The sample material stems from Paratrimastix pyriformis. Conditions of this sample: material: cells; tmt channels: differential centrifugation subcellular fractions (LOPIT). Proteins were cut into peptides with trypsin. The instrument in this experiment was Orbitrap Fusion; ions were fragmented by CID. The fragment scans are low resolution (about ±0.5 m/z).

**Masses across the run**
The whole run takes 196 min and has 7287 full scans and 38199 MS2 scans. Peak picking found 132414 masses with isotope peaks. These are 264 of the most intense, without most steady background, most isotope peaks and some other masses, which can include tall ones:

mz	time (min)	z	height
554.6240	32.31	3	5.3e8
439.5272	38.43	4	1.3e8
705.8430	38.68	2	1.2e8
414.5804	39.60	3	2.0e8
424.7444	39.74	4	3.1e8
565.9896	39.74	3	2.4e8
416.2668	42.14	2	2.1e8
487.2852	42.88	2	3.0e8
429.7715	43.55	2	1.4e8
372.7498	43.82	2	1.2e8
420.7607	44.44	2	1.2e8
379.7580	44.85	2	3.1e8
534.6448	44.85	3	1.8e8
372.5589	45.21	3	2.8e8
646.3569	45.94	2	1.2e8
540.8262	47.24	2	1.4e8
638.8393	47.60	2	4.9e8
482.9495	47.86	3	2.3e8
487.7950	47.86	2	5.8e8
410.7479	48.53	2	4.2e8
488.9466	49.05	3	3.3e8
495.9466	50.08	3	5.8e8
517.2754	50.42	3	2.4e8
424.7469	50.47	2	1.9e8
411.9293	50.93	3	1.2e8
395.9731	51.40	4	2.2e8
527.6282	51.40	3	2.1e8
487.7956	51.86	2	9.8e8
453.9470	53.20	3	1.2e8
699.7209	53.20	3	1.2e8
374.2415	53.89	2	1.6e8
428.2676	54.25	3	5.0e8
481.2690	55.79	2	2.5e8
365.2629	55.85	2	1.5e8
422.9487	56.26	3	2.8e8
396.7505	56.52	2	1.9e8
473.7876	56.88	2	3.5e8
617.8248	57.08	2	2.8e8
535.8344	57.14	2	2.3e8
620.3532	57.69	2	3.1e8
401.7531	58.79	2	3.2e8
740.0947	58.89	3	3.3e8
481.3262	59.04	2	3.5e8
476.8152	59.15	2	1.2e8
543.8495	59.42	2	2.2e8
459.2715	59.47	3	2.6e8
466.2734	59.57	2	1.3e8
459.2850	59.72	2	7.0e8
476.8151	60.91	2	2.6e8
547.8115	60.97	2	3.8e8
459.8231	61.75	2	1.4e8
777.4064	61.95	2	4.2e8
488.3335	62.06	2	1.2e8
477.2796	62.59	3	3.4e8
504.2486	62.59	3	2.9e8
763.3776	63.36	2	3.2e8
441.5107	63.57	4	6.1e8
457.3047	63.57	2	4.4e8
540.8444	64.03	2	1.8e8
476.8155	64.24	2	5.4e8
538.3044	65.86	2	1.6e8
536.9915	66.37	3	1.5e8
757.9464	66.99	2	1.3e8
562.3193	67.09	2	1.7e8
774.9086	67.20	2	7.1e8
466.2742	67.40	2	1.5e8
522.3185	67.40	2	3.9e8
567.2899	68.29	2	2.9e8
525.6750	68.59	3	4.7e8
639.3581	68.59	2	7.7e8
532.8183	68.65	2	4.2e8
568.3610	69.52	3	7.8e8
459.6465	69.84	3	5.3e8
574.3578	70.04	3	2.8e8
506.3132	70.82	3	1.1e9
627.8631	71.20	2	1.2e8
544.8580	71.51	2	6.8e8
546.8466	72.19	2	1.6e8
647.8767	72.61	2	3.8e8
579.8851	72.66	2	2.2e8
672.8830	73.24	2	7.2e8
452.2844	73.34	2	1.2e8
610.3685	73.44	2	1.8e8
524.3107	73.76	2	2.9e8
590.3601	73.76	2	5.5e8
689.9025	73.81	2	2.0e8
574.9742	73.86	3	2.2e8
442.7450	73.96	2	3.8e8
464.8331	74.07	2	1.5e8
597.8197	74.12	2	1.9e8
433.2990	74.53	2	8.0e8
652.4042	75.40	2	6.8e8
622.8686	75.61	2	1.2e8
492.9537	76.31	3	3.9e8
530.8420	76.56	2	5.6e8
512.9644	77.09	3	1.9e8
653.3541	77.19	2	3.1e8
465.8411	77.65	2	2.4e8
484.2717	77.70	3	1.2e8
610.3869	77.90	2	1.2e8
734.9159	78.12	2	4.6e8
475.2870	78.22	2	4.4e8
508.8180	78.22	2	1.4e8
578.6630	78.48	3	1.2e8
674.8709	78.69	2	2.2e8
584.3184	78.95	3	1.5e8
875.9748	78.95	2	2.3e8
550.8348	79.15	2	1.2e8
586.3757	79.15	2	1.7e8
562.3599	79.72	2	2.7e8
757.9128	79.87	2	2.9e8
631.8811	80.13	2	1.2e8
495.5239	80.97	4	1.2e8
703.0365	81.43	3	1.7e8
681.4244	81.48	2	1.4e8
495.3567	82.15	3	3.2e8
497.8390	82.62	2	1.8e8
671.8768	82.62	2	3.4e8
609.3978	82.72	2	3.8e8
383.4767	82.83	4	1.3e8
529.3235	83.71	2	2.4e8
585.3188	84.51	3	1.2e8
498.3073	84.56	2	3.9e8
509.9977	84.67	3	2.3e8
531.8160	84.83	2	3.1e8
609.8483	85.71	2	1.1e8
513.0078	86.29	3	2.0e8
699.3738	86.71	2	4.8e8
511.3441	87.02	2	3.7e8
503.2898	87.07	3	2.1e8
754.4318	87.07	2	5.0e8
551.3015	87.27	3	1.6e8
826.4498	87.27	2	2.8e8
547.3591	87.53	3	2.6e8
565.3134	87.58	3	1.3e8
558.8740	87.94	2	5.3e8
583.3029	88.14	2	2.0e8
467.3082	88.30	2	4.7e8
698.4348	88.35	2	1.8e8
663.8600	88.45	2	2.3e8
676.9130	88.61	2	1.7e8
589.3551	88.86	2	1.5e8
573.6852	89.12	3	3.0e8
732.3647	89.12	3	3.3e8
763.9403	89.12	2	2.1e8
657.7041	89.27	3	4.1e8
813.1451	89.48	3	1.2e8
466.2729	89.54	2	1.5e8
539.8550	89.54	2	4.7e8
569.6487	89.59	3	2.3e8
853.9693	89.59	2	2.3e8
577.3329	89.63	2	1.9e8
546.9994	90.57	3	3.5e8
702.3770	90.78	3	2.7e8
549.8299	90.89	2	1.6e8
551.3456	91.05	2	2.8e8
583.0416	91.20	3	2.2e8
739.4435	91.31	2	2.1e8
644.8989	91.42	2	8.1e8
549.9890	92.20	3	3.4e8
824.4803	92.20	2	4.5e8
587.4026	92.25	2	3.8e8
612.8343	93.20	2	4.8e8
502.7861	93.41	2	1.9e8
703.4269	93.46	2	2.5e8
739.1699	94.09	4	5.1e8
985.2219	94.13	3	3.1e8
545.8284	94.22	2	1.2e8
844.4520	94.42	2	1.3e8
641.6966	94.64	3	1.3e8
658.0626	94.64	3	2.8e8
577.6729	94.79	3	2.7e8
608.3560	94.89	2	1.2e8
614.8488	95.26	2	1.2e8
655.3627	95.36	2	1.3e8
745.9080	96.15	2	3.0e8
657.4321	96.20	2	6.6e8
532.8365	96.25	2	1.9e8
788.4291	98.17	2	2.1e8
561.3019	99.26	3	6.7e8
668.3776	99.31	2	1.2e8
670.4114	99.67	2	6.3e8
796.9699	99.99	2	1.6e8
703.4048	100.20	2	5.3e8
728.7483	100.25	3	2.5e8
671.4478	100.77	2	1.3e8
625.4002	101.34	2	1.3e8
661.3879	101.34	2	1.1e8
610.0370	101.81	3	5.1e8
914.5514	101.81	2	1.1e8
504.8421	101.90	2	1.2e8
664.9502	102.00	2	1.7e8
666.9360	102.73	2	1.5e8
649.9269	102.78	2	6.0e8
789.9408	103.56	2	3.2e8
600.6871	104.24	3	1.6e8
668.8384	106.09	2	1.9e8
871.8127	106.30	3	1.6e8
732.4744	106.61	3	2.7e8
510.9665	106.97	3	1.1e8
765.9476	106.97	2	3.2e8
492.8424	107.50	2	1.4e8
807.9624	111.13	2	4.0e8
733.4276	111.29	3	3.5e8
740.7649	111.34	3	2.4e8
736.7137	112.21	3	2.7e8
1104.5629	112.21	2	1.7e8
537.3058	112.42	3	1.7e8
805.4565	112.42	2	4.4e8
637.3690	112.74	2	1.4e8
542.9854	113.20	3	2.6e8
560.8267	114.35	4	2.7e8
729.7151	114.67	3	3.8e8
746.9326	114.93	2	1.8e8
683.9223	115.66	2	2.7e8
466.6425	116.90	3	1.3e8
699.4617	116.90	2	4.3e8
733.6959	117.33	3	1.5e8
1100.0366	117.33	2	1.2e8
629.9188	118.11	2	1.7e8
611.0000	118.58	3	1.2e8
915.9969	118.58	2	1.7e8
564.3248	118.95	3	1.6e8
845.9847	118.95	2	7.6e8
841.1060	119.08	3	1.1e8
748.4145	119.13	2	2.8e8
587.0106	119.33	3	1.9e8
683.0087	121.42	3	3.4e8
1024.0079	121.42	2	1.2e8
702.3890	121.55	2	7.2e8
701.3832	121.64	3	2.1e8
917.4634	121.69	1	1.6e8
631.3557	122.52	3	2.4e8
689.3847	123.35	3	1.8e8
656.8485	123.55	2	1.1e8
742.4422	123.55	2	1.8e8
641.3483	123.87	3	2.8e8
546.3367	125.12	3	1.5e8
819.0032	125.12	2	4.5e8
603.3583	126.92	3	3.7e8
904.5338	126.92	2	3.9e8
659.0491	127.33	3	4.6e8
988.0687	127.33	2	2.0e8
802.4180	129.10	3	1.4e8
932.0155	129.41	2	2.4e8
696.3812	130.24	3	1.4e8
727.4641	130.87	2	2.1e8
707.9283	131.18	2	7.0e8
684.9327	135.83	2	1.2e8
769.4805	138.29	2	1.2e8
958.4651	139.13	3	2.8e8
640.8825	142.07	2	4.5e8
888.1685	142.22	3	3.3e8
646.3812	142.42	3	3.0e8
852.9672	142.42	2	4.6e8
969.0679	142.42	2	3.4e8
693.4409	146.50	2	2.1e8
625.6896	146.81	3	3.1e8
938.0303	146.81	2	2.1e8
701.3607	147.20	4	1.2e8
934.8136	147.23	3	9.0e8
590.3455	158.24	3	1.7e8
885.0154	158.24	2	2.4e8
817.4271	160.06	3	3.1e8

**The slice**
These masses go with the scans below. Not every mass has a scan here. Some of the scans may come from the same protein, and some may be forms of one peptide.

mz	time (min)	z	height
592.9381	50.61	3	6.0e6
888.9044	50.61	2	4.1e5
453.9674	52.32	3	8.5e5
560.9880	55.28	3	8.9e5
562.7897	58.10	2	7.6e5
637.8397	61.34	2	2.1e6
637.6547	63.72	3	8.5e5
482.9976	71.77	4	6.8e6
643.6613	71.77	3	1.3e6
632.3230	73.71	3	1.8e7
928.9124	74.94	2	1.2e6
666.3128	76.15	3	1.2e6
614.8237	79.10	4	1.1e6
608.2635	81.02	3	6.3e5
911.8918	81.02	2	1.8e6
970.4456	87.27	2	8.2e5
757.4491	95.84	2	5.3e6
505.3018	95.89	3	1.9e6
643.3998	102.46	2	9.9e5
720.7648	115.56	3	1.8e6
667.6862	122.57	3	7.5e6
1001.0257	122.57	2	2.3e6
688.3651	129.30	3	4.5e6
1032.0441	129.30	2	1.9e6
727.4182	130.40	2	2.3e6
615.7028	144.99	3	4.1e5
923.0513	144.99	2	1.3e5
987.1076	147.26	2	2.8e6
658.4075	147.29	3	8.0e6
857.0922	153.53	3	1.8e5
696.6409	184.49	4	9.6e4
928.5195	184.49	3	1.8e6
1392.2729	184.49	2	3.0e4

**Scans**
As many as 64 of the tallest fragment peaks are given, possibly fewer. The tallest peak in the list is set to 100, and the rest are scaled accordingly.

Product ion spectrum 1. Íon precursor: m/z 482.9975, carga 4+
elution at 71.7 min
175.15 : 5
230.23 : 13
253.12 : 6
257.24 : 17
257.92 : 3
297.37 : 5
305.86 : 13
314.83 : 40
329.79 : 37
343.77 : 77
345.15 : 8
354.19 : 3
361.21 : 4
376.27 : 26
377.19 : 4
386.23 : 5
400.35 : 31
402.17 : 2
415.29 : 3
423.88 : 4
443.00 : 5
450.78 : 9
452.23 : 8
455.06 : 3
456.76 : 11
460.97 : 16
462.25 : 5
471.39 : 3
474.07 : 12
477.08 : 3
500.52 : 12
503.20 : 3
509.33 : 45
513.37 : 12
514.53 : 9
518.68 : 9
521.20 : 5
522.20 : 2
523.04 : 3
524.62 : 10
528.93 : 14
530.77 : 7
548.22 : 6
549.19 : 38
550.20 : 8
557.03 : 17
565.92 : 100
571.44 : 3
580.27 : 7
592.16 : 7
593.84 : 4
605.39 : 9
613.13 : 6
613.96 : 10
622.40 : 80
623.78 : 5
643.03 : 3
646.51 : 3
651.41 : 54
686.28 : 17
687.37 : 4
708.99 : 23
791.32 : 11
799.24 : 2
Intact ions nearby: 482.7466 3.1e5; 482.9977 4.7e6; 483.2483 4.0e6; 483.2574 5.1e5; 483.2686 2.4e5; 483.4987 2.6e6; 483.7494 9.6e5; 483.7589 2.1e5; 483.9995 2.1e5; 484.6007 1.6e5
Proposed peptides:
#1 (tmt)-DGFHLLNC(cam)DDHK(tmt)	almost certain
From: Ribosomal RNA small subunit methyltransferase NEP1 (PAPYR_2364, A0ABQ8UUT8)
Fragment ions:
565.92 → y7(2+)
622.40 → y8(2+)
343.77 → b4(2+)
651.41 → b9(2+)
509.33 → y6(2+)
314.83 → y3(2+)
549.19 → b3
400.35 → b5(2+)
376.27 → y1
708.99 → b10(2+)
257.24 → y2(2+)
686.28 → b4
460.97 → y9(3+)
528.93 → y11(3+)
513.37 → y2
456.76 → b6(2+)
518.68 → b11(3+)
345.15 → b1
550.20 → b3 iso1
521.20 → a3
593.84 → b8(2+)
377.19 → y1 iso1
687.37 → b4 iso1
402.17 → b2

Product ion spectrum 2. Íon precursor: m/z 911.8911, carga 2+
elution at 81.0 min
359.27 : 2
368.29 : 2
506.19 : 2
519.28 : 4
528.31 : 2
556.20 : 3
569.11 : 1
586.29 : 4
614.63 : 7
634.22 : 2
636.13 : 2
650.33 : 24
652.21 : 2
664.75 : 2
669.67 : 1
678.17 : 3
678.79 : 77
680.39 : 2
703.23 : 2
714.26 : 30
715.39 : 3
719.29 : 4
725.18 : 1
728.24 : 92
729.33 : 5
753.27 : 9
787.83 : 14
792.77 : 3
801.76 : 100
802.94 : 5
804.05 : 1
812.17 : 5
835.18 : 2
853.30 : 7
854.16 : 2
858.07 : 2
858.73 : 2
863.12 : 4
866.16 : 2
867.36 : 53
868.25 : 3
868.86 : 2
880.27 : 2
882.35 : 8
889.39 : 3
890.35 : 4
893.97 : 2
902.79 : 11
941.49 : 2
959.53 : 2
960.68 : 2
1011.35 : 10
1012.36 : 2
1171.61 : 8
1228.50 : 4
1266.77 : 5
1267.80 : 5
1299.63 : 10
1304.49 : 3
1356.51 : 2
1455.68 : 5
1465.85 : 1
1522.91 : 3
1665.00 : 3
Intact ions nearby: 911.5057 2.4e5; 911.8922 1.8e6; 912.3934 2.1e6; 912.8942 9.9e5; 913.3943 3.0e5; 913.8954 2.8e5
Proposed peptides:
#1 (tmt)-EC(cam)PHEEC(cam)GAGVFMA	almost certain
From: 40S ribosomal protein S27a (PAPYR_4558, A0ABQ8UM12)
Fragment ions:
801.76 → b12(2+)
728.24 → b11(2+)
678.79 → b10(2+)
867.36 → b13(2+)
650.33 → b9(2+)
902.79 → prec-H2O(2+)
1011.35 → b6
1299.63 → b9
753.27 → b4
1171.61 → b7
882.35 → b5
1455.68 → b11
812.17 → y8
519.28 → b2
1228.50 → b8
1304.49 → y12
506.19 → y5-H2O
1356.51 → b10
359.27 → b1
368.29 → y3
1012.36 → b6 iso1

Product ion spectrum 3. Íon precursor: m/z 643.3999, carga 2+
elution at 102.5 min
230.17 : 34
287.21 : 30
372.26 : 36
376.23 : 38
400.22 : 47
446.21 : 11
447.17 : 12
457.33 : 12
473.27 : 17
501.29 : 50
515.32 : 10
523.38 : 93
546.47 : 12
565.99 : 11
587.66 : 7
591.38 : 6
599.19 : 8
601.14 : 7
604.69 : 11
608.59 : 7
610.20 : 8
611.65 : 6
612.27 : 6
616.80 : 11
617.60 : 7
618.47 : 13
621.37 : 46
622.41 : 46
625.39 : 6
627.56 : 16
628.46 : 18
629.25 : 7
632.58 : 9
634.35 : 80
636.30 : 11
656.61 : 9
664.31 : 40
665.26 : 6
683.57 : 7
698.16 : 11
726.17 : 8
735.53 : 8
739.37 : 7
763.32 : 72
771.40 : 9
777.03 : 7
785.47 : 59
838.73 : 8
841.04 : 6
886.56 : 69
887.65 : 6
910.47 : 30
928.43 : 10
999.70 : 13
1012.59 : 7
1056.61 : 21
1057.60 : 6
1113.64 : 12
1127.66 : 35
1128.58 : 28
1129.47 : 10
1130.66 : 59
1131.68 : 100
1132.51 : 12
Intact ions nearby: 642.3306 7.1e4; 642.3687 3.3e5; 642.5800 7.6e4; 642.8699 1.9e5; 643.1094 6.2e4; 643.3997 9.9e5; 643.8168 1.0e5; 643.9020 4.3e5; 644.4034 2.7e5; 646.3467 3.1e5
Proposed peptides:
#1 (tmt)-GLTYVFK(tmt)	almost certain
From: 40S ribosomal protein S27a (PAPYR_4558, A0ABQ8UM12)
Fragment ions:
523.38 → y2
634.35 → prec-H2O(2+)
763.32 → b5
886.56 → y5
785.47 → y4
501.29 → b3
400.22 → b2
622.41 → y3
664.31 → b4
376.23 → y1
372.26 → a2
910.47 → b6
287.21 → b1
473.27 → a3
999.70 → y6
887.65 → y5 iso1
665.26 → b4 iso1

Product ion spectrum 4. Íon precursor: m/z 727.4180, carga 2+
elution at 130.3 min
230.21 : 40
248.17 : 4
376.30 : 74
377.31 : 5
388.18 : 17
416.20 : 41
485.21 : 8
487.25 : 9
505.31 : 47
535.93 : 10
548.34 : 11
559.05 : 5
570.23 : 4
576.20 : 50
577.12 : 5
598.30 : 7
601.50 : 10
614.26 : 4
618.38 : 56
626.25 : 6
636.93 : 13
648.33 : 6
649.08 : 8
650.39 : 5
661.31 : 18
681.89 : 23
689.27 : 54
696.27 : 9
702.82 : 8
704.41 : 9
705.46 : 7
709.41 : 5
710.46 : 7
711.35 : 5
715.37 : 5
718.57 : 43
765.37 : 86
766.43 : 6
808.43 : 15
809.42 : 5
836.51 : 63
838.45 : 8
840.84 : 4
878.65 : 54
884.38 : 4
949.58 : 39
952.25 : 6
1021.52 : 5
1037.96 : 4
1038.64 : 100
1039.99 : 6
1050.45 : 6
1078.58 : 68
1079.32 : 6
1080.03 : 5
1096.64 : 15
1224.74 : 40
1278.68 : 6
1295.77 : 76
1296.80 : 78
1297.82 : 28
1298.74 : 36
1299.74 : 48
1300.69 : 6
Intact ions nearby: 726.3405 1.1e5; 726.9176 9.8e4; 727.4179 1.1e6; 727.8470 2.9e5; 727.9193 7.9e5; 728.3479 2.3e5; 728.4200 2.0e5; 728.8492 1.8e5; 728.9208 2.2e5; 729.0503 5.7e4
Proposed peptides:
#1 (tmt)-WC(cam)LFLEK(tmt)	almost certain
From: Translation initiation factor 4E (PAPYR_155, A0ABQ8UZE5)
Fragment ions:
1038.64 → y6
765.37 → y4
376.30 → y1
1078.58 → b6
836.51 → b4
618.38 → y3
689.27 → b3
878.65 → y5
576.20 → b2
505.31 → y2
718.57 → prec-H2O(2+)
416.20 → b1
949.58 → b5
661.31 → a3
388.18 → a1
808.43 → a4
548.34 → a2
601.50 → y3-NH3
487.25 → y2-H2O
766.43 → y4 iso1
577.12 → b2 iso1
377.31 → y1 iso1
1021.52 → y6-NH3

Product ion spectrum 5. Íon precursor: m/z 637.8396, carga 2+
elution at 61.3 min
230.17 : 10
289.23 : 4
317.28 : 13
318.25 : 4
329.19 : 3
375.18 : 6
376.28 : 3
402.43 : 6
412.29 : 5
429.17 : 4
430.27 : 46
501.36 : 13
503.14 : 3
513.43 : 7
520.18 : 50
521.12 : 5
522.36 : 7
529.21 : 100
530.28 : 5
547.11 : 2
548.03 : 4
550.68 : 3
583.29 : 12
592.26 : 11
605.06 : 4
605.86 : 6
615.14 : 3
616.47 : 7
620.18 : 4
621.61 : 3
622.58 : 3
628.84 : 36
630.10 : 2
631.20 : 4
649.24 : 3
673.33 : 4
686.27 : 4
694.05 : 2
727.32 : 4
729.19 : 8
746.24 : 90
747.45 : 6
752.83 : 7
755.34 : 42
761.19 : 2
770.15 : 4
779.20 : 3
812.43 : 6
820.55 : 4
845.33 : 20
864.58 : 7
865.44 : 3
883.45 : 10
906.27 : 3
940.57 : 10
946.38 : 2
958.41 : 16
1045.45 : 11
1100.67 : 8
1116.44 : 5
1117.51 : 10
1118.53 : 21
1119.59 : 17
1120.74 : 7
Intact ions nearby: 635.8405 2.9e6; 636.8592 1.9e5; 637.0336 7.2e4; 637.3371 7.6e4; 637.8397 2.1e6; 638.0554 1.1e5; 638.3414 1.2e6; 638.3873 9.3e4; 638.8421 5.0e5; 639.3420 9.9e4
Proposed peptides:
#1 (tmt)-SLVPEGAGC(cam)R	almost certain
From: START domain-containing protein (PAPYR_6542, A0ABQ8UKN4)
Fragment ions:
529.21 → b3
746.24 → y7
520.18 → y5
430.27 → b2
755.34 → b5
628.84 → prec-H2O(2+)
845.33 → y8
958.41 → y9
501.36 → a3
317.28 → b1
940.57 → b8
883.45 → b7
729.19 → y7-NH3
1100.67 → b9
812.43 → b6
375.18 → y3-NH3
530.28 → b3 iso1
521.12 → y5 iso1
412.29 → b2-H2O
631.20 → y6-H2O
289.23 → a1
649.24 → y6
503.14 → y5-NH3

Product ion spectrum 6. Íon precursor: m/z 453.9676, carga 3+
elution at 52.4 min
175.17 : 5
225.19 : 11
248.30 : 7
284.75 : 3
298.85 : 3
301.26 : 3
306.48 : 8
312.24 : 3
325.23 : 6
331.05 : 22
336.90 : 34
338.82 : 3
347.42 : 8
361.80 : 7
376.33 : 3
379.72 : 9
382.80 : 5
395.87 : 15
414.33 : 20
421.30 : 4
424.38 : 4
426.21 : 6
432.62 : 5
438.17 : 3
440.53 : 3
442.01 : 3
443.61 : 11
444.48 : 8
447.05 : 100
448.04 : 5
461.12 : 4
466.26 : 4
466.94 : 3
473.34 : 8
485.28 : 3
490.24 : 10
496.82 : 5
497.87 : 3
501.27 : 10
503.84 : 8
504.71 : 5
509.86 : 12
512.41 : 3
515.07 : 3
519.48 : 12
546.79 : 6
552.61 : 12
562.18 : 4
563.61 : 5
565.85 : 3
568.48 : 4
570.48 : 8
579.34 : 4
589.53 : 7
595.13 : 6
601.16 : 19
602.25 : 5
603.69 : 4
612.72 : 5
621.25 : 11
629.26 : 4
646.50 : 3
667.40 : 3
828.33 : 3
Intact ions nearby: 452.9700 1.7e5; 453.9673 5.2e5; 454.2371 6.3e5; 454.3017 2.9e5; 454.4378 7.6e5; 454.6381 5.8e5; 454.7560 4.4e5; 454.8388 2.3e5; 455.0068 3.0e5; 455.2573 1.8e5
Proposed peptides:
#1 (tmt)-RPLPPPPK(tmt)	highly likely
From: Translation initiation factor 4E (PAPYR_155, A0ABQ8UZE5)
Fragment ions:
395.87 → b5(2+)
347.42 → b4(2+)
570.48 → y3
473.34 → y2
568.48 → a3
376.33 → y1
667.40 → y4

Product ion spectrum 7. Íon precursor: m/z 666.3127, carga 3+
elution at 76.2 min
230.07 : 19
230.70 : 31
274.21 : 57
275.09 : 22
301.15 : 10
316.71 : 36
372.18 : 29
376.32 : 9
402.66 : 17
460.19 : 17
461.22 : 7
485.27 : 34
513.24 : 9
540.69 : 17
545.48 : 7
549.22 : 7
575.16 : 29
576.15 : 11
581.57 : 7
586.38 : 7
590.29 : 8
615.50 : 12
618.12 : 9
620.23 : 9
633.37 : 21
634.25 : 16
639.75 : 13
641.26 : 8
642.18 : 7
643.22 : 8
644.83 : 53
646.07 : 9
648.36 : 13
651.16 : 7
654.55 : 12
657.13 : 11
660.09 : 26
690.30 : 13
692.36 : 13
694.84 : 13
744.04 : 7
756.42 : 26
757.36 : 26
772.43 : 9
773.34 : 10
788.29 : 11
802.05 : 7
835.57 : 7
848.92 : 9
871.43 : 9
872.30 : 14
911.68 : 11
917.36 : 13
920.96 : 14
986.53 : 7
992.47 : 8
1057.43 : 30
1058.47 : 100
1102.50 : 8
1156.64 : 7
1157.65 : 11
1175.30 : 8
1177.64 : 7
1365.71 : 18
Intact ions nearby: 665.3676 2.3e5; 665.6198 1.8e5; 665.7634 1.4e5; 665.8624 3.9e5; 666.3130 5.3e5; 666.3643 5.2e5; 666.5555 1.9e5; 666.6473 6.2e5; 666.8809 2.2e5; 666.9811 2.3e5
Proposed peptides:
#1 (tmt)-AGMEGLEFEGDGDERR	almost certain
From: COP9 signalosome complex subunit 7b (PAPYR_3874, A0ABQ8ULT3)
Fragment ions:
316.71 → y5(2+)
230.70 → y3(2+)
575.16 → y4
1365.71 → b11
540.69 → y9(2+)
402.66 → y7(2+)
460.19 → y3
690.30 → y12(2+)
917.36 → b7
576.15 → y4 iso1
788.29 → b6
911.68 → b15(2+)
301.15 → b1
848.92 → y15(2+)
618.12 → b4
590.29 → a4

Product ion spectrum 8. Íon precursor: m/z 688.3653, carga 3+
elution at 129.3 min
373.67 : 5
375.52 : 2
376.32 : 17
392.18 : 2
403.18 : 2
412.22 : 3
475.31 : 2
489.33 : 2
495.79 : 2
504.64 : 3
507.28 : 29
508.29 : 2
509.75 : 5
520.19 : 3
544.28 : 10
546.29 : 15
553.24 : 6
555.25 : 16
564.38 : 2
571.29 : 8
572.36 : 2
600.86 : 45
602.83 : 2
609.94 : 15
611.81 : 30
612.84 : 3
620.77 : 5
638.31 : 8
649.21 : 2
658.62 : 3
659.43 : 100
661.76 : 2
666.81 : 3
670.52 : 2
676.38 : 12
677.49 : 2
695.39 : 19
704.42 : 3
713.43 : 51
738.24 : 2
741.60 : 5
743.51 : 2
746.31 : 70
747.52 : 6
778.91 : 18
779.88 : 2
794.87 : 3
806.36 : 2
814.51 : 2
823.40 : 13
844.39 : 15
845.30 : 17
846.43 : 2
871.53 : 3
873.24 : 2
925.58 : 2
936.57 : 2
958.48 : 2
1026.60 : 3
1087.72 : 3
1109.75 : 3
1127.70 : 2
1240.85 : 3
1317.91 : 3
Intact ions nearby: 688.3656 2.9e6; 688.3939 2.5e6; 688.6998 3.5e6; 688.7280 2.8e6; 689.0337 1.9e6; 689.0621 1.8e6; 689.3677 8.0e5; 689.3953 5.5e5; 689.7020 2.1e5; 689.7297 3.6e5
Relative to scan 5, this peptide measures about 788.41 Da heavier. Recurring here: that scan's y5, y6, y7, y8 and y9. Shifted by that mass: that scan's b3 to 1317.91 (b11 here).
Proposed peptides:
#1 (tmt)-AEVTIAGFSLVPEGAGC(cam)R	highly likely
From: START domain-containing protein (PAPYR_6542, A0ABQ8UKN4)
Fragment ions:
659.43 → b11(2+)
746.31 → y7
600.86 → b10-H2O(2+)
845.30 → y8
609.94 → b10(2+)
544.28 → b9-H2O(2+)
553.24 → b9(2+)
373.67 → y7(2+)
1317.91 → b11
520.19 → y5
412.22 → b2-H2O
871.53 → b7
649.21 → y6
846.43 → y8 iso1
958.48 → y9

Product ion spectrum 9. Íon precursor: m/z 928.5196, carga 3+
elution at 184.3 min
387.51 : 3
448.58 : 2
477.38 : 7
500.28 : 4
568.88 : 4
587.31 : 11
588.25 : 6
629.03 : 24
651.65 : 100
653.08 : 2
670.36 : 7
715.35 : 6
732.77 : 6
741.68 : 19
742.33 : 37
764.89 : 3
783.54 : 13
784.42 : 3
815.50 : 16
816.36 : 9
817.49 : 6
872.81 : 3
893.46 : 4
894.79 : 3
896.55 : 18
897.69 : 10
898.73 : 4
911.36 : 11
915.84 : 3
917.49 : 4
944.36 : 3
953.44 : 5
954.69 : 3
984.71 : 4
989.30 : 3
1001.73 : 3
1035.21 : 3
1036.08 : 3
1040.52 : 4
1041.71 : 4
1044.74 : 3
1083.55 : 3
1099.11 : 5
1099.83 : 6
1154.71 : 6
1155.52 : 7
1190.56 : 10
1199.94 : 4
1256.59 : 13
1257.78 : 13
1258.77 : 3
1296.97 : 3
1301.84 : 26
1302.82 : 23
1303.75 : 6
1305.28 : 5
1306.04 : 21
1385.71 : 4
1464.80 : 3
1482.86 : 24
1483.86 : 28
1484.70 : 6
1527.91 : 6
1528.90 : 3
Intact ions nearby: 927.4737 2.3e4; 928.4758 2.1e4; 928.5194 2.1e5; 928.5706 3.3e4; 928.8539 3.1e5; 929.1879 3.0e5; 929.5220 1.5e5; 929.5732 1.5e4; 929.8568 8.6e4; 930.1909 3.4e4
Proposed peptides:
#1 (tmt)-IVLDLIGSNFPEPDDITGASLLVR	almost certain
From: Translation initiation factor 4E (PAPYR_155, A0ABQ8UZE5)
Fragment ions:
651.65 → b10(2+)
742.33 → y14(2+)
1483.86 → y14 iso1
1301.84 → b10
1482.86 → y14
629.03 → y12(2+)
1302.82 → b10 iso1
896.55 → b6
815.50 → y15(2+)
1256.59 → y12
1257.78 → y12 iso1
783.54 → b5
587.31 → y5
1190.56 → b21-H2O(2+) or b21-NH3(2+)
897.69 → b6 iso1
670.36 → b4
715.35 → y7
1527.91 → b12
588.25 → y5 iso1
1154.71 → b9
1099.11 → b19(2+)
953.44 → b7
1305.28 → b23(2+)
500.28 → y4
1385.71 → y13
1040.52 → b8
1528.90 → b12 iso1
944.36 → y18(2+)
784.42 → b5 iso1
915.84 → y17(2+)

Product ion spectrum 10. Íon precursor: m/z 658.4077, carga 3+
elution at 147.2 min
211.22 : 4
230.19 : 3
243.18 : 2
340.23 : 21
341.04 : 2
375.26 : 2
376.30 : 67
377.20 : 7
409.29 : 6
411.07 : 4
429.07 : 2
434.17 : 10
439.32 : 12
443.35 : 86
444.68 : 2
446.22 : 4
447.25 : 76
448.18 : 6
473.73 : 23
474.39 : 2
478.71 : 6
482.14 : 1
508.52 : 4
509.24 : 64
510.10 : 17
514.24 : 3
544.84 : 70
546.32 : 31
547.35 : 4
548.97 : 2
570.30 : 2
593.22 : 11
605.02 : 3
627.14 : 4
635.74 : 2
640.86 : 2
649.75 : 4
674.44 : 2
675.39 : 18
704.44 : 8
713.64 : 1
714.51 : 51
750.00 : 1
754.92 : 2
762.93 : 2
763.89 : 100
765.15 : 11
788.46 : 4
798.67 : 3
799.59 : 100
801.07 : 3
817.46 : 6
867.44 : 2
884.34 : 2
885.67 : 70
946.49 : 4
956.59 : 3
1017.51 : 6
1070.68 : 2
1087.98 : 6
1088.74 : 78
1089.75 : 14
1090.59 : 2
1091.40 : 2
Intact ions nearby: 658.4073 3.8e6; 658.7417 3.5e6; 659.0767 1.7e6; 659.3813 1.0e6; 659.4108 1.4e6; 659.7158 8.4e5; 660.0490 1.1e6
Proposed peptides:
#1 (tmt)-IYVVLEAAPLEVAK(tmt)	almost certain
From: Ribosomal RNA small subunit methyltransferase NEP1 (PAPYR_2364, A0ABQ8UUT8)
Fragment ions:
763.89 → b12(2+)
799.59 → b13(2+)
443.35 → y6(2+)
1088.74 → b8
447.25 → y2
885.67 → y6
544.84 → b8(2+)
376.30 → y1
509.24 → b7(2+)
714.51 → b11(2+)
546.32 → y3
473.73 → b6(2+)
675.39 → y4
1089.75 → b8 iso1
593.22 → b9(2+)
704.44 → b4
377.20 → y1 iso1
448.18 → y2 iso1
817.46 → b5
478.71 → y7(2+)
1017.51 → b7
946.49 → b6
788.46 → y5
547.35 → y3 iso1
514.24 → y8(2+)
956.59 → y7
640.86 → b10-H2O(2+)

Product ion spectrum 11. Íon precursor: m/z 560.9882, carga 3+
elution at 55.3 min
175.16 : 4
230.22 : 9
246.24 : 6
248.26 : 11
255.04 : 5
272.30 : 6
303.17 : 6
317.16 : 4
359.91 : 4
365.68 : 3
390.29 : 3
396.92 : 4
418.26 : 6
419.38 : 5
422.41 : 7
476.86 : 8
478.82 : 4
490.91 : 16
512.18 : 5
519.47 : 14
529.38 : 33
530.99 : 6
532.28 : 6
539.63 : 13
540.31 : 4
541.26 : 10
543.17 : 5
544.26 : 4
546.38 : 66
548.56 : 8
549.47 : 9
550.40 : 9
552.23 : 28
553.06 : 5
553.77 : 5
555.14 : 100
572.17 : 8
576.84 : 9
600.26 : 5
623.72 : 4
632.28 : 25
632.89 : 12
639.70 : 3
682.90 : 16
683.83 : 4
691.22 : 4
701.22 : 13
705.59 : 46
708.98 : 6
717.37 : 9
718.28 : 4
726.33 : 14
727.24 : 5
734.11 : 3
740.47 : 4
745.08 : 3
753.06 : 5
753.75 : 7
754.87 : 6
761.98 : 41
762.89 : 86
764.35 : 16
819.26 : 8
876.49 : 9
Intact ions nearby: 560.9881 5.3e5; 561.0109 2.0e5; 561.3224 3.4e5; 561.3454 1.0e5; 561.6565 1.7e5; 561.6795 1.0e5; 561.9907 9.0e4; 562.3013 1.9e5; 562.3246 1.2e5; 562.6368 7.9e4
Proposed peptides:
#1 (tmt)-STPGPGYYK(tmt)PR	almost certain
From: Uncharacterized protein (PAPYR_5076, A0ABQ8UIG9)
Fragment ions:
705.59 → b9(2+)
632.28 → y9(2+)
682.90 → y10(2+)
726.33 → b6
572.17 → b4
418.26 → b2
272.30 → y2
727.24 → b6 iso1
175.16 → y1
317.16 → b1
390.29 → a2

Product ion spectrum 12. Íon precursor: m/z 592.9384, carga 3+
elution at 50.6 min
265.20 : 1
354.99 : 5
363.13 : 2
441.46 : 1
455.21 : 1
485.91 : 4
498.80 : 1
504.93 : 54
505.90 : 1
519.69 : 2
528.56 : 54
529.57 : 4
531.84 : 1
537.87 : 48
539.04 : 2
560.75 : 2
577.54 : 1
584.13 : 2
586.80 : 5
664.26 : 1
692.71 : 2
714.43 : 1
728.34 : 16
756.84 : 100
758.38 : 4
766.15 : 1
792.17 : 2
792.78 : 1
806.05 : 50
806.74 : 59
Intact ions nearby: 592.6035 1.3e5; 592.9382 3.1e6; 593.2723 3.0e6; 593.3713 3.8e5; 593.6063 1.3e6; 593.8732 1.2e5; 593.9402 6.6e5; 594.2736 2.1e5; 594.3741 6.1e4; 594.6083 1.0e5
Proposed peptides:
#1 (tmt)-REC(cam)PHEEC(cam)GAGVF	almost certain
From: 40S ribosomal protein S27a (PAPYR_4558, A0ABQ8UM12)
Fragment ions:
756.84 → b11(2+)
806.74 → b12(2+)
504.93 → b11(3+)
537.87 → b12(3+)
728.34 → b10(2+)
692.71 → b9(2+)
519.69 → b6(2+)

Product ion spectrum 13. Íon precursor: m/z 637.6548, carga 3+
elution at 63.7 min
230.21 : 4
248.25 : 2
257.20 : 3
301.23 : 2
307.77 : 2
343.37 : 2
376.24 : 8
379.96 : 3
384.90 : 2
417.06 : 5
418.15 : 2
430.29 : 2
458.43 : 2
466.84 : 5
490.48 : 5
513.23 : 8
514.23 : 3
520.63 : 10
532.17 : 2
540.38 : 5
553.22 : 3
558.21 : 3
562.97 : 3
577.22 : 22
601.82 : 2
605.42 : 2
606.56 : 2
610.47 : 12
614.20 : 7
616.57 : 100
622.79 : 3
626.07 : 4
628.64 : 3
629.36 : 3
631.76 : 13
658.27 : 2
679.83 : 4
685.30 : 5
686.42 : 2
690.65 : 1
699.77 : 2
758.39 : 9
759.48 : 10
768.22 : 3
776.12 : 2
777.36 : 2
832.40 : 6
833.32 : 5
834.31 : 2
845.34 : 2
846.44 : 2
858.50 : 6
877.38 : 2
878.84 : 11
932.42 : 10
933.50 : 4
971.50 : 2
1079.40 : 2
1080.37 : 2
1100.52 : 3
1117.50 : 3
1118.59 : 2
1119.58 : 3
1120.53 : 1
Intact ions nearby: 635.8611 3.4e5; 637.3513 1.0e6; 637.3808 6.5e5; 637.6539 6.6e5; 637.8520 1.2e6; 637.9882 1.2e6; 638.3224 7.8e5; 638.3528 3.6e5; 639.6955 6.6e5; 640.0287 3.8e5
Proposed peptides:
#1 (tmt)-EEC(cam)GAGVFM(ox)ATHK(tmt)	almost certain
From: 40S ribosomal protein S27a (PAPYR_4558, A0ABQ8UM12)
Fragment ions:
631.76 → prec-H2O(3+)
759.48 → b12-H2O(2+)
932.42 → b7
758.39 → b5-H2O
513.23 → y2
376.24 → y1
832.40 → y5
685.30 → y4
466.84 → b7(2+)
933.50 → b7 iso1
514.23 → y2 iso1
257.20 → y2(2+)
1079.40 → b8
699.77 → b11(2+)
686.42 → y4 iso1
1080.37 → b8 iso1

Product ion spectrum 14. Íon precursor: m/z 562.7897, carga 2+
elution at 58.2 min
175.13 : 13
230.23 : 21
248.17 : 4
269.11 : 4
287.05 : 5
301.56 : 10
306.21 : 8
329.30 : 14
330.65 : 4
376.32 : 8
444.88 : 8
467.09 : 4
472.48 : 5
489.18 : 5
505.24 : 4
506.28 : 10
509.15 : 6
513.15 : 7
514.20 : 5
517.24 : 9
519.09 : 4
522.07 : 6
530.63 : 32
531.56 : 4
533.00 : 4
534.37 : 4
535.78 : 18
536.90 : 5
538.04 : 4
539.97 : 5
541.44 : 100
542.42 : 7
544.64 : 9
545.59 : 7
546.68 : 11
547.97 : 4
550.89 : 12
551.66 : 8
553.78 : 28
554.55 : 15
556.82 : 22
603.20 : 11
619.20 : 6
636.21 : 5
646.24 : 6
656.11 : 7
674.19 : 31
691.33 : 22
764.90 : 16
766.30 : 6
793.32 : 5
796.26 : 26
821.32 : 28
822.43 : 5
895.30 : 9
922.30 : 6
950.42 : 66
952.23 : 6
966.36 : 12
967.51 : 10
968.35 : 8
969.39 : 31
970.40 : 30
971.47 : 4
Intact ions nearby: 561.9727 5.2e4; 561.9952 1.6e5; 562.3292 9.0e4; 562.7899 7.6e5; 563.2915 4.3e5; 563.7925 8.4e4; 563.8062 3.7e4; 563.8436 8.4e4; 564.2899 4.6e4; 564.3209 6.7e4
Proposed peptides:
#1 (tmt)-VC(cam)NAFER	almost certain
From: Ribosomal RNA small subunit methyltransferase NEP1 (PAPYR_2364, A0ABQ8UUT8)
Fragment ions:
950.42 → b6
674.19 → b4
553.78 → prec-H2O(2+)
821.32 → b5
796.26 → y6
329.30 → b1
175.13 → y1
603.20 → b3
619.20 → y5-NH3
646.24 → a4
793.32 → a5
489.18 → b2
822.43 → b5 iso1
636.21 → y5
287.05 → y2-NH3
505.24 → y4-NH3

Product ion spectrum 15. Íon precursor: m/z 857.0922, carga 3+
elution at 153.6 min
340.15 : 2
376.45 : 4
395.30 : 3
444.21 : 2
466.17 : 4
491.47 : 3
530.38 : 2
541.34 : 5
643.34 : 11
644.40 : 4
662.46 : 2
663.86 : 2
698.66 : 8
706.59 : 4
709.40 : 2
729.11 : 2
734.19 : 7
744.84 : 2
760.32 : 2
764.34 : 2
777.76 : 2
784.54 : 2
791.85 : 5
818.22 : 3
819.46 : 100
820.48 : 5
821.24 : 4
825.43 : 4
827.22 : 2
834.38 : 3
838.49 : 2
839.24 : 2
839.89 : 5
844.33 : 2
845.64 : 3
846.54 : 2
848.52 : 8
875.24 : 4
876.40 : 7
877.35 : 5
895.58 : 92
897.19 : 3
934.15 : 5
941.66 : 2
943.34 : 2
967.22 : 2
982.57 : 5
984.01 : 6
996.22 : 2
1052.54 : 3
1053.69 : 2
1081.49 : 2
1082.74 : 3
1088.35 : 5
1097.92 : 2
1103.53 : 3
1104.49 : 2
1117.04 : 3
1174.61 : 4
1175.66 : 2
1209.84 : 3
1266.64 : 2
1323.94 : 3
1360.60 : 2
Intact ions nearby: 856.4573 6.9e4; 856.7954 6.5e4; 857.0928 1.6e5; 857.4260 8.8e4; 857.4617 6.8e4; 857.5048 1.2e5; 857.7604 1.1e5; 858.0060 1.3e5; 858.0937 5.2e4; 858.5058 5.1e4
Proposed peptides:
#1 (tmt)-ANDIPLEVQWADIDYMAGYR	highly likely
From: Maltase (PAPYR_6319, A0ABQ8UFK0)
Fragment ions:
643.34 → b4
698.66 → b10(2+)
982.57 → b7
1174.61 → y10
875.24 → y7
466.17 → y4
644.40 → b4 iso1
1052.54 → b16(2+)
1103.53 → y9
1209.84 → b9
395.30 → y3
1175.66 → y10 iso1
744.84 → y12(2+)
530.38 → b3
1081.49 → b8
1360.60 → y11
760.32 → y6
1104.49 → y9 iso1

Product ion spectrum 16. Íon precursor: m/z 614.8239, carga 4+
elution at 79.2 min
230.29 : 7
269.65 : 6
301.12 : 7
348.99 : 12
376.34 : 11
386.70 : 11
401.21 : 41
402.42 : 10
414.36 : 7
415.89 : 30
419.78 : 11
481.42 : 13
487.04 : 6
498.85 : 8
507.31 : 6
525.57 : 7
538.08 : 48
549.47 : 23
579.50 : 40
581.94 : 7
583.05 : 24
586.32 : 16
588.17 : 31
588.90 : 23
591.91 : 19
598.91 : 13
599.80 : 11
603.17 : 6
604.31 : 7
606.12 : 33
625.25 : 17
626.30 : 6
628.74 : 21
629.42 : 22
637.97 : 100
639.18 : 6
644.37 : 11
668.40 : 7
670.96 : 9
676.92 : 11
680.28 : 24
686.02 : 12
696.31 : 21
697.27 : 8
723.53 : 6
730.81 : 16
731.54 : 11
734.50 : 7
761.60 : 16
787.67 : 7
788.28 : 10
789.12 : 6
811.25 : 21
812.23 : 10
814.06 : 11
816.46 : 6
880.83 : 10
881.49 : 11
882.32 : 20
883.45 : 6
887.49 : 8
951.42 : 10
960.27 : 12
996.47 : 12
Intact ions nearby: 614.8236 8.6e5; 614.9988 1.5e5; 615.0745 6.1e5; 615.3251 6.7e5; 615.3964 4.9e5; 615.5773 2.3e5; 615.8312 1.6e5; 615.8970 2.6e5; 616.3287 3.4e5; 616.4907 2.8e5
Proposed peptides:
#1 (tmt)-AK(tmt)GDMITVWNADASHPER	almost certain
From: Translation initiation factor 4E (PAPYR_155, A0ABQ8UZE5)
Fragment ions:
637.97 → b8(2+)
538.08 → b6(2+) or y4
401.21 → y3
588.17 → b7(2+)
415.89 → b4(2+)
696.31 → y6
811.25 → y7
882.32 → y8
591.91 → y10(2+)
625.25 → y5
730.81 → b9(2+)
481.42 → b5(2+)
960.27 → b14(2+)
996.47 → y9
814.06 → y14(2+)
880.83 → b12(2+)
812.23 → y7 iso1
697.27 → y6 iso1
498.85 → y9(2+)
301.12 → b1
269.65 → y4(2+)
883.45 → y8 iso1
626.30 → y5 iso1

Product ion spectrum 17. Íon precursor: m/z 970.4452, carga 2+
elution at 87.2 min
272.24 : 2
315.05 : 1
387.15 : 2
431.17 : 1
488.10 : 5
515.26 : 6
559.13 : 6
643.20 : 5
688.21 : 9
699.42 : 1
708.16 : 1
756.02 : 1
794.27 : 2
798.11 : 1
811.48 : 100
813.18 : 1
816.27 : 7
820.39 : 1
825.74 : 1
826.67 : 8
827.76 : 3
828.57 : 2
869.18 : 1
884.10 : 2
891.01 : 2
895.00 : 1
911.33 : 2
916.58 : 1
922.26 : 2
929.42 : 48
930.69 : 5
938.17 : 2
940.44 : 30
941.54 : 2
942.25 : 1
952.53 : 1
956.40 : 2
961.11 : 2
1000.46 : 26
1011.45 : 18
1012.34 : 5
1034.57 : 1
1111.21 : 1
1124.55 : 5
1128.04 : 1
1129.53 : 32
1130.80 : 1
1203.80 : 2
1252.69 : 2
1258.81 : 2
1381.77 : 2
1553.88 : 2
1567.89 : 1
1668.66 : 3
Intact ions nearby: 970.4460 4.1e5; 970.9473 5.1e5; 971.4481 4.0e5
Proposed peptides:
#1 (ac)-MQEGAEQIAEPAQQDPR	almost certain
From: Ribosomal RNA small subunit methyltransferase NEP1 (PAPYR_2364, A0ABQ8UUT8)
Fragment ions:
811.48 → y7
929.42 → b8
1129.53 → b10
940.44 → y8
1000.46 → b9
1011.45 → y9
688.21 → b6
816.27 → b7
559.13 → b5
515.26 → y4
1124.55 → y10
643.20 → y5
1012.34 → y9 iso1
488.10 → b4
1668.66 → b15
911.33 → b8-H2O
1252.69 → y11
884.10 → y16(2+)
272.24 → y2
941.54 → y8 iso1
794.27 → y7-NH3
387.15 → y3
431.17 → b3

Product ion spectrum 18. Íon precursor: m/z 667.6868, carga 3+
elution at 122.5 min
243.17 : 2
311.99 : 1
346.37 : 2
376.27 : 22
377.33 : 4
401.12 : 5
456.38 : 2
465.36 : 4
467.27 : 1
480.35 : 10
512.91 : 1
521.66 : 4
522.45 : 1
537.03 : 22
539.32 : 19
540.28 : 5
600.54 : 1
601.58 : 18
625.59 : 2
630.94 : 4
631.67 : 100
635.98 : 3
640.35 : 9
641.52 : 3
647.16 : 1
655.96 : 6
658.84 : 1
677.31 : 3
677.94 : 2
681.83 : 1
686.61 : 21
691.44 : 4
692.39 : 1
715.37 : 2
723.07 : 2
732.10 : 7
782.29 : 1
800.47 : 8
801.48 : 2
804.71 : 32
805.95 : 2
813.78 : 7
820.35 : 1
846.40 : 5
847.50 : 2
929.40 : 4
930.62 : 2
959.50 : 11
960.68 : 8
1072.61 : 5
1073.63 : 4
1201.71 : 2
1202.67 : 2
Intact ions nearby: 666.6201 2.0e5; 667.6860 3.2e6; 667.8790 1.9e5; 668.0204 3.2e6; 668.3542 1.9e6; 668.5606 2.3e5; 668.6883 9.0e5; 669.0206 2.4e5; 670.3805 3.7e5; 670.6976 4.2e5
Proposed peptides:
#1 (tmt)-QIEDMIIEC(cam)TYK(tmt)	almost certain
From: COP9 signalosome complex subunit 7b (PAPYR_3874, A0ABQ8ULT3)
Fragment ions:
804.71 → b11-H2O(2+)
537.03 → b7(2+)
376.27 → y1
539.32 → y2
601.58 → b8(2+)
959.50 → b6
480.35 → b6(2+)
640.35 → y3
800.47 → y4
960.68 → b6 iso1
732.10 → b10(2+)
540.28 → y2 iso1
1072.61 → b7
846.40 → b5
929.40 → y5
465.36 → y5(2+)
521.66 → y6(2+)
1073.63 → b7 iso1
377.33 → y1 iso1
641.52 → y3 iso1
1201.71 → b8
723.07 → b10-H2O(2+)
801.48 → y4 iso1
715.37 → b4
847.50 → b5 iso1

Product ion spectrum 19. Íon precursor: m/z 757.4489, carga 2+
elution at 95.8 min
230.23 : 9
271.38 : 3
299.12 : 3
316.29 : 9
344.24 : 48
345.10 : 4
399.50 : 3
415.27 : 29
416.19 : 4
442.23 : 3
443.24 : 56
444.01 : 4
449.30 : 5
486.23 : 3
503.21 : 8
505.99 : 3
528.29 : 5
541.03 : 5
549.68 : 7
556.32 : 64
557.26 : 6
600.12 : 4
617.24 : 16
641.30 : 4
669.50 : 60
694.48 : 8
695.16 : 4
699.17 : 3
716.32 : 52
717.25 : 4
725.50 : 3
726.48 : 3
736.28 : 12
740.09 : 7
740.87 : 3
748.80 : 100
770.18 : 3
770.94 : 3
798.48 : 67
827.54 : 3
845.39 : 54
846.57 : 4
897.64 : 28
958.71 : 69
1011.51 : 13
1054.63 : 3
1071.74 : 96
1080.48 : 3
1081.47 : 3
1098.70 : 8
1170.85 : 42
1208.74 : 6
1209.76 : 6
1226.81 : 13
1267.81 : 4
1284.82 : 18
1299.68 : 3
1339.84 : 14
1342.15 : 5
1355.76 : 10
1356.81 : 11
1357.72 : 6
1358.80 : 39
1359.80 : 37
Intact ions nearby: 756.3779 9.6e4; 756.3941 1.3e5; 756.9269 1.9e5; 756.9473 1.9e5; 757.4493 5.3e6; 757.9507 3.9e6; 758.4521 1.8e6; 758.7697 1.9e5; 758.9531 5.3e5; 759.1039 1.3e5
Proposed peptides:
#1 (tmt)-NVLIEVNSQIR	almost certain
From: Ribosomal RNA small subunit methyltransferase NEP1 (PAPYR_2364, A0ABQ8UUT8)
Fragment ions:
748.80 → prec-H2O(2+)
1071.74 → y9
958.71 → y8
798.48 → b5
556.32 → b3
669.50 → b4
443.24 → b2
845.39 → y7
716.32 → y6
344.24 → b1
1170.85 → y10
415.27 → a2
897.64 → b6
617.24 → y5
1339.84 → b10
1226.81 → b9
1011.51 → b7
316.29 → a1
503.21 → y4
1098.70 → b8
1208.74 → b9-H2O
557.26 → b3 iso1
528.29 → a3
717.25 → y6 iso1
846.57 → y7 iso1
827.54 → y7-H2O
486.23 → y4-NH3
1054.63 → y9-NH3

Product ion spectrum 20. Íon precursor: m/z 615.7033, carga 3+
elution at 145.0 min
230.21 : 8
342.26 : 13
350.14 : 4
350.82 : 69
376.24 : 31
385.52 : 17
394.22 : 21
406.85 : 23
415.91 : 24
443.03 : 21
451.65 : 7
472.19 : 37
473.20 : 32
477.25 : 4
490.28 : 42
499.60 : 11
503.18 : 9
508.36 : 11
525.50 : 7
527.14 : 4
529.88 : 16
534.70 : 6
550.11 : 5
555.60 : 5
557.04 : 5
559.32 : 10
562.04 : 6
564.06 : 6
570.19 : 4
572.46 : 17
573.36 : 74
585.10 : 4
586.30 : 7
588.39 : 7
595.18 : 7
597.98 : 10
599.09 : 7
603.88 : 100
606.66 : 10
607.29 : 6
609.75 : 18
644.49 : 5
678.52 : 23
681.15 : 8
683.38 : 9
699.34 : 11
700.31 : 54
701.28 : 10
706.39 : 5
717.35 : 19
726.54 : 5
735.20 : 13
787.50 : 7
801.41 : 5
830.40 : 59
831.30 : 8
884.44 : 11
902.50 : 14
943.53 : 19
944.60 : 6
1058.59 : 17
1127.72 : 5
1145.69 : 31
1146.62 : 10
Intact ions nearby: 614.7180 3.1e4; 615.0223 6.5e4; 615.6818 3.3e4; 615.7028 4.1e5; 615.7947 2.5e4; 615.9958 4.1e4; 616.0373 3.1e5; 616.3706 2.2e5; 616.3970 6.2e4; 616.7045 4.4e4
Proposed peptides:
#1 (tmt)-C(cam)LLTLLDSPLNK(tmt)	almost certain
From: Ribosomal RNA small subunit methyltransferase NEP1 (PAPYR_2364, A0ABQ8UUT8)
Fragment ions:
573.36 → b8(2+)
350.82 → y4(2+)
830.40 → b5
700.31 → y4
490.28 → y2
472.19 → b6(2+) or y2-H2O
1145.69 → b8
376.24 → y1
415.91 → b5(2+)
678.52 → b10(2+)
394.22 → y5(2+)
943.53 → b6
717.35 → b4
609.75 → prec-H2O(3+)
1058.59 → b7
529.88 → b7(2+)
902.50 → y6
735.20 → b11(2+)
884.44 → y6-H2O
508.36 → y7(2+)
699.34 → b4-H2O
701.28 → y4 iso1
1146.62 → b8 iso1
683.38 → y4-NH3
503.18 → b2
831.30 → b5 iso1
586.30 → y3-NH3
787.50 → y5
451.65 → y6(2+)
588.39 → a3
944.60 → b6 iso1
726.54 → b11-H2O(2+)

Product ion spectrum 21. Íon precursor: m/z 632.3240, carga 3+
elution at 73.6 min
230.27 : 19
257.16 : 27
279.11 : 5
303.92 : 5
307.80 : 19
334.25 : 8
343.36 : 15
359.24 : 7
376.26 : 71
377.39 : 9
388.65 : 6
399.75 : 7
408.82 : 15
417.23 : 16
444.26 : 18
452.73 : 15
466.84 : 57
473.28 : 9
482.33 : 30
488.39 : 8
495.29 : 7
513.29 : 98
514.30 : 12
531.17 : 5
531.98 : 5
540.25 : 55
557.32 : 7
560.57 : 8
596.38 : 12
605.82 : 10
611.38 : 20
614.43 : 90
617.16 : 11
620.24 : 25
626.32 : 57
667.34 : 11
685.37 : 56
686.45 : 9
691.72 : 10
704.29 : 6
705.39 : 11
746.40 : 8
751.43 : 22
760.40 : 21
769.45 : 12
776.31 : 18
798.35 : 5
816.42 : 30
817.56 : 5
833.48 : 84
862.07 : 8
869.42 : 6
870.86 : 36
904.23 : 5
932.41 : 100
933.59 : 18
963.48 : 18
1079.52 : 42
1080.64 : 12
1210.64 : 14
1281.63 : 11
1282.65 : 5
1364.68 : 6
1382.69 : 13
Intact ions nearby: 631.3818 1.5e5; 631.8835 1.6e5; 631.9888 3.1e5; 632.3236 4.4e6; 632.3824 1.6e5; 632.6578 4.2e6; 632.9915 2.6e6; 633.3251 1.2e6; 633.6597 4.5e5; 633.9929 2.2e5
Relative to scan 13, this peptide measures about 15.99 Da lighter. The peaks in common include that scan's b7, b7(2+), b8, y1, y2, y2(2+) and y4. Moved by the same mass, divided by the ion's charge: that scan's b11(2+) to 691.72, y5 to 816.42.
Proposed peptides:
#1 (tmt)-EEC(cam)GAGVFMATHK(tmt)	almost certain
From: 40S ribosomal protein S27a (PAPYR_4558, A0ABQ8UM12)
Fragment ions:
932.41 → b7
513.29 → y2
614.43 → y3
833.48 → b6
376.26 → y1
466.84 → b7(2+)
626.32 → prec-H2O(3+)
685.37 → y4
540.25 → b8(2+)
1079.52 → b8
816.42 → y5
482.33 → y6(2+)
257.16 → y2(2+)
620.24 → a3
751.43 → b12-H2O(2+)
307.80 → y3(2+)
963.48 → y6
776.31 → b5
933.59 → b7 iso1
417.23 → b6(2+)
343.36 → y4(2+)
1210.64 → b9
1382.69 → b11
1080.64 → b8 iso1
514.30 → y2 iso1
705.39 → b4
1281.63 → b10
667.34 → y4-H2O
691.72 → b11(2+)
605.82 → b9(2+)
473.28 → y6-H2O(2+)
377.39 → y1 iso1
686.45 → y4 iso1
560.57 → y8(2+)
488.39 → b2
495.29 → y2-H2O
1364.68 → b11-H2O
388.65 → b5(2+)
704.29 → y11(2+)
531.17 → b8-H2O(2+)
1282.65 → b10 iso1
817.56 → y5 iso1
798.35 → y5-H2O

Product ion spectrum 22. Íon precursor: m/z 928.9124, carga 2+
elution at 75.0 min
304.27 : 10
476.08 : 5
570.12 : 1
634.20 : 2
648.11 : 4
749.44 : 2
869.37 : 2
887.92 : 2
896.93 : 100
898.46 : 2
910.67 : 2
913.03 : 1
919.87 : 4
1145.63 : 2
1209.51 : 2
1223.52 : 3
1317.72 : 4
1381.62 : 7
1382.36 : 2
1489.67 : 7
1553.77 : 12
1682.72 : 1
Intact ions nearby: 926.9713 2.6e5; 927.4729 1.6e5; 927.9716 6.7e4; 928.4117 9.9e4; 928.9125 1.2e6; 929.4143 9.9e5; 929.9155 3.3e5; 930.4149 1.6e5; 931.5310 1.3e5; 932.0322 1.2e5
Proposed peptides:
#1 (tmt)-AGM(ox)EGLEFEGDGDER	highly likely
From: COP9 signalosome complex subunit 7b (PAPYR_3874, A0ABQ8ULT3)
Fragment ions:
1553.77 → b13
304.27 → y2
1381.62 → b11
476.08 → y4
648.11 → y6
919.87 → prec-H2O(2+)
1223.52 → y11
1209.51 → b9
1682.72 → b14

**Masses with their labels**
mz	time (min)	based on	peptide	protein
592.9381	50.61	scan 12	(tmt)-REC(cam)PHEEC(cam)GAGVF	40S ribosomal protein S27a (A0ABQ8UM12)
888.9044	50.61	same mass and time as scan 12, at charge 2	(tmt)-REC(cam)PHEEC(cam)GAGVF	40S ribosomal protein S27a (A0ABQ8UM12)
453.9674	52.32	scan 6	(tmt)-RPLPPPPK(tmt)	Translation initiation factor 4E (A0ABQ8UZE5)
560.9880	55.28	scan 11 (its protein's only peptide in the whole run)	(tmt)-STPGPGYYK(tmt)PR	Uncharacterized protein (A0ABQ8UIG9) (rests on one peptide)
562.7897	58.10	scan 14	(tmt)-VC(cam)NAFER	Ribosomal RNA small subunit methyltransferase NEP1 (A0ABQ8UUT8)
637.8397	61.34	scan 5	(tmt)-SLVPEGAGC(cam)R	START domain-containing protein (A0ABQ8UKN4)
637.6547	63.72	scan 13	(tmt)-EEC(cam)GAGVFM(ox)ATHK(tmt)	40S ribosomal protein S27a (A0ABQ8UM12)
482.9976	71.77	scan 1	(tmt)-DGFHLLNC(cam)DDHK(tmt)	Ribosomal RNA small subunit methyltransferase NEP1 (A0ABQ8UUT8)
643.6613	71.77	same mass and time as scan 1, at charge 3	(tmt)-DGFHLLNC(cam)DDHK(tmt)	Ribosomal RNA small subunit methyltransferase NEP1 (A0ABQ8UUT8)
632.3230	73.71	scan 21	(tmt)-EEC(cam)GAGVFMATHK(tmt)	40S ribosomal protein S27a (A0ABQ8UM12)
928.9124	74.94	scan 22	(tmt)-AGM(ox)EGLEFEGDGDER	COP9 signalosome complex subunit 7b (A0ABQ8ULT3)
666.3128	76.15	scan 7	(tmt)-AGMEGLEFEGDGDERR	COP9 signalosome complex subunit 7b (A0ABQ8ULT3)
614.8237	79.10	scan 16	(tmt)-AK(tmt)GDMITVWNADASHPER	Translation initiation factor 4E (A0ABQ8UZE5)
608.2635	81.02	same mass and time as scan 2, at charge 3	(tmt)-EC(cam)PHEEC(cam)GAGVFMA	40S ribosomal protein S27a (A0ABQ8UM12)
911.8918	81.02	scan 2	(tmt)-EC(cam)PHEEC(cam)GAGVFMA	40S ribosomal protein S27a (A0ABQ8UM12)
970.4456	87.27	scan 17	(ac)-MQEGAEQIAEPAQQDPR	Ribosomal RNA small subunit methyltransferase NEP1 (A0ABQ8UUT8)
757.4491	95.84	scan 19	(tmt)-NVLIEVNSQIR	Ribosomal RNA small subunit methyltransferase NEP1 (A0ABQ8UUT8)
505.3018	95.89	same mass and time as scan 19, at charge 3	(tmt)-NVLIEVNSQIR	Ribosomal RNA small subunit methyltransferase NEP1 (A0ABQ8UUT8)
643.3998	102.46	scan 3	(tmt)-GLTYVFK(tmt)	40S ribosomal protein S27a (A0ABQ8UM12)
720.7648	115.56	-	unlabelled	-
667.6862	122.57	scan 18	(tmt)-QIEDMIIEC(cam)TYK(tmt)	COP9 signalosome complex subunit 7b (A0ABQ8ULT3)
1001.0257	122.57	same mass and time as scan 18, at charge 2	(tmt)-QIEDMIIEC(cam)TYK(tmt)	COP9 signalosome complex subunit 7b (A0ABQ8ULT3)
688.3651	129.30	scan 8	(tmt)-AEVTIAGFSLVPEGAGC(cam)R	START domain-containing protein (A0ABQ8UKN4)
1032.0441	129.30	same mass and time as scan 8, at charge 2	(tmt)-AEVTIAGFSLVPEGAGC(cam)R	START domain-containing protein (A0ABQ8UKN4)
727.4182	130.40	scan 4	(tmt)-WC(cam)LFLEK(tmt)	Translation initiation factor 4E (A0ABQ8UZE5)
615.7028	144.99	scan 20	(tmt)-C(cam)LLTLLDSPLNK(tmt)	Ribosomal RNA small subunit methyltransferase NEP1 (A0ABQ8UUT8)
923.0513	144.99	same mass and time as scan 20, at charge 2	(tmt)-C(cam)LLTLLDSPLNK(tmt)	Ribosomal RNA small subunit methyltransferase NEP1 (A0ABQ8UUT8)
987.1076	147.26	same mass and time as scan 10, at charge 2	(tmt)-IYVVLEAAPLEVAK(tmt)	Ribosomal RNA small subunit methyltransferase NEP1 (A0ABQ8UUT8)
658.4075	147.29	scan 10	(tmt)-IYVVLEAAPLEVAK(tmt)	Ribosomal RNA small subunit methyltransferase NEP1 (A0ABQ8UUT8)
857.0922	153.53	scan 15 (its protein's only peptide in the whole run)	(tmt)-ANDIPLEVQWADIDYMAGYR	Maltase (A0ABQ8UFK0) (rests on one peptide)
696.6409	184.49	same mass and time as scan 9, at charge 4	(tmt)-IVLDLIGSNFPEPDDITGASLLVR	Translation initiation factor 4E (A0ABQ8UZE5)
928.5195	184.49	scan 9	(tmt)-IVLDLIGSNFPEPDDITGASLLVR	Translation initiation factor 4E (A0ABQ8UZE5)
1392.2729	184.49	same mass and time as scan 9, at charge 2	(tmt)-IVLDLIGSNFPEPDDITGASLLVR	Translation initiation factor 4E (A0ABQ8UZE5)

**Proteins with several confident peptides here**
- Scans 1, 10, 14, 17, 19 and 20: 6 peptides of Ribosomal RNA small subunit methyltransferase NEP1 (PAPYR_2364, A0ABQ8UUT8). These scans cover residues 1-17, 25-38, 41-52, 73-84, 97-107 and 217-223 of its 228 residues.
- Scans 2, 3, 12, 13 and 21: 4 peptides of 40S ribosomal protein S27a (PAPYR_4558, A0ABQ8UM12). These scans cover residues 63-80 and 89-95 of its 102 residues.
- Scans 4, 6, 9 and 16: 4 peptides of Translation initiation factor 4E (PAPYR_155, A0ABQ8UZE5). These scans cover residues 126-132, 142-183 and 819-826 of its 875 residues.
- Scans 5 and 8: 2 peptides of START domain-containing protein (PAPYR_6542, A0ABQ8UKN4). These scans cover residues 140-157 of its 196 residues.
- Scans 7, 18 and 22: 3 peptides of COP9 signalosome complex subunit 7b (PAPYR_3874, A0ABQ8ULT3). These scans cover residues 125-136 and 240-255 of its 262 residues.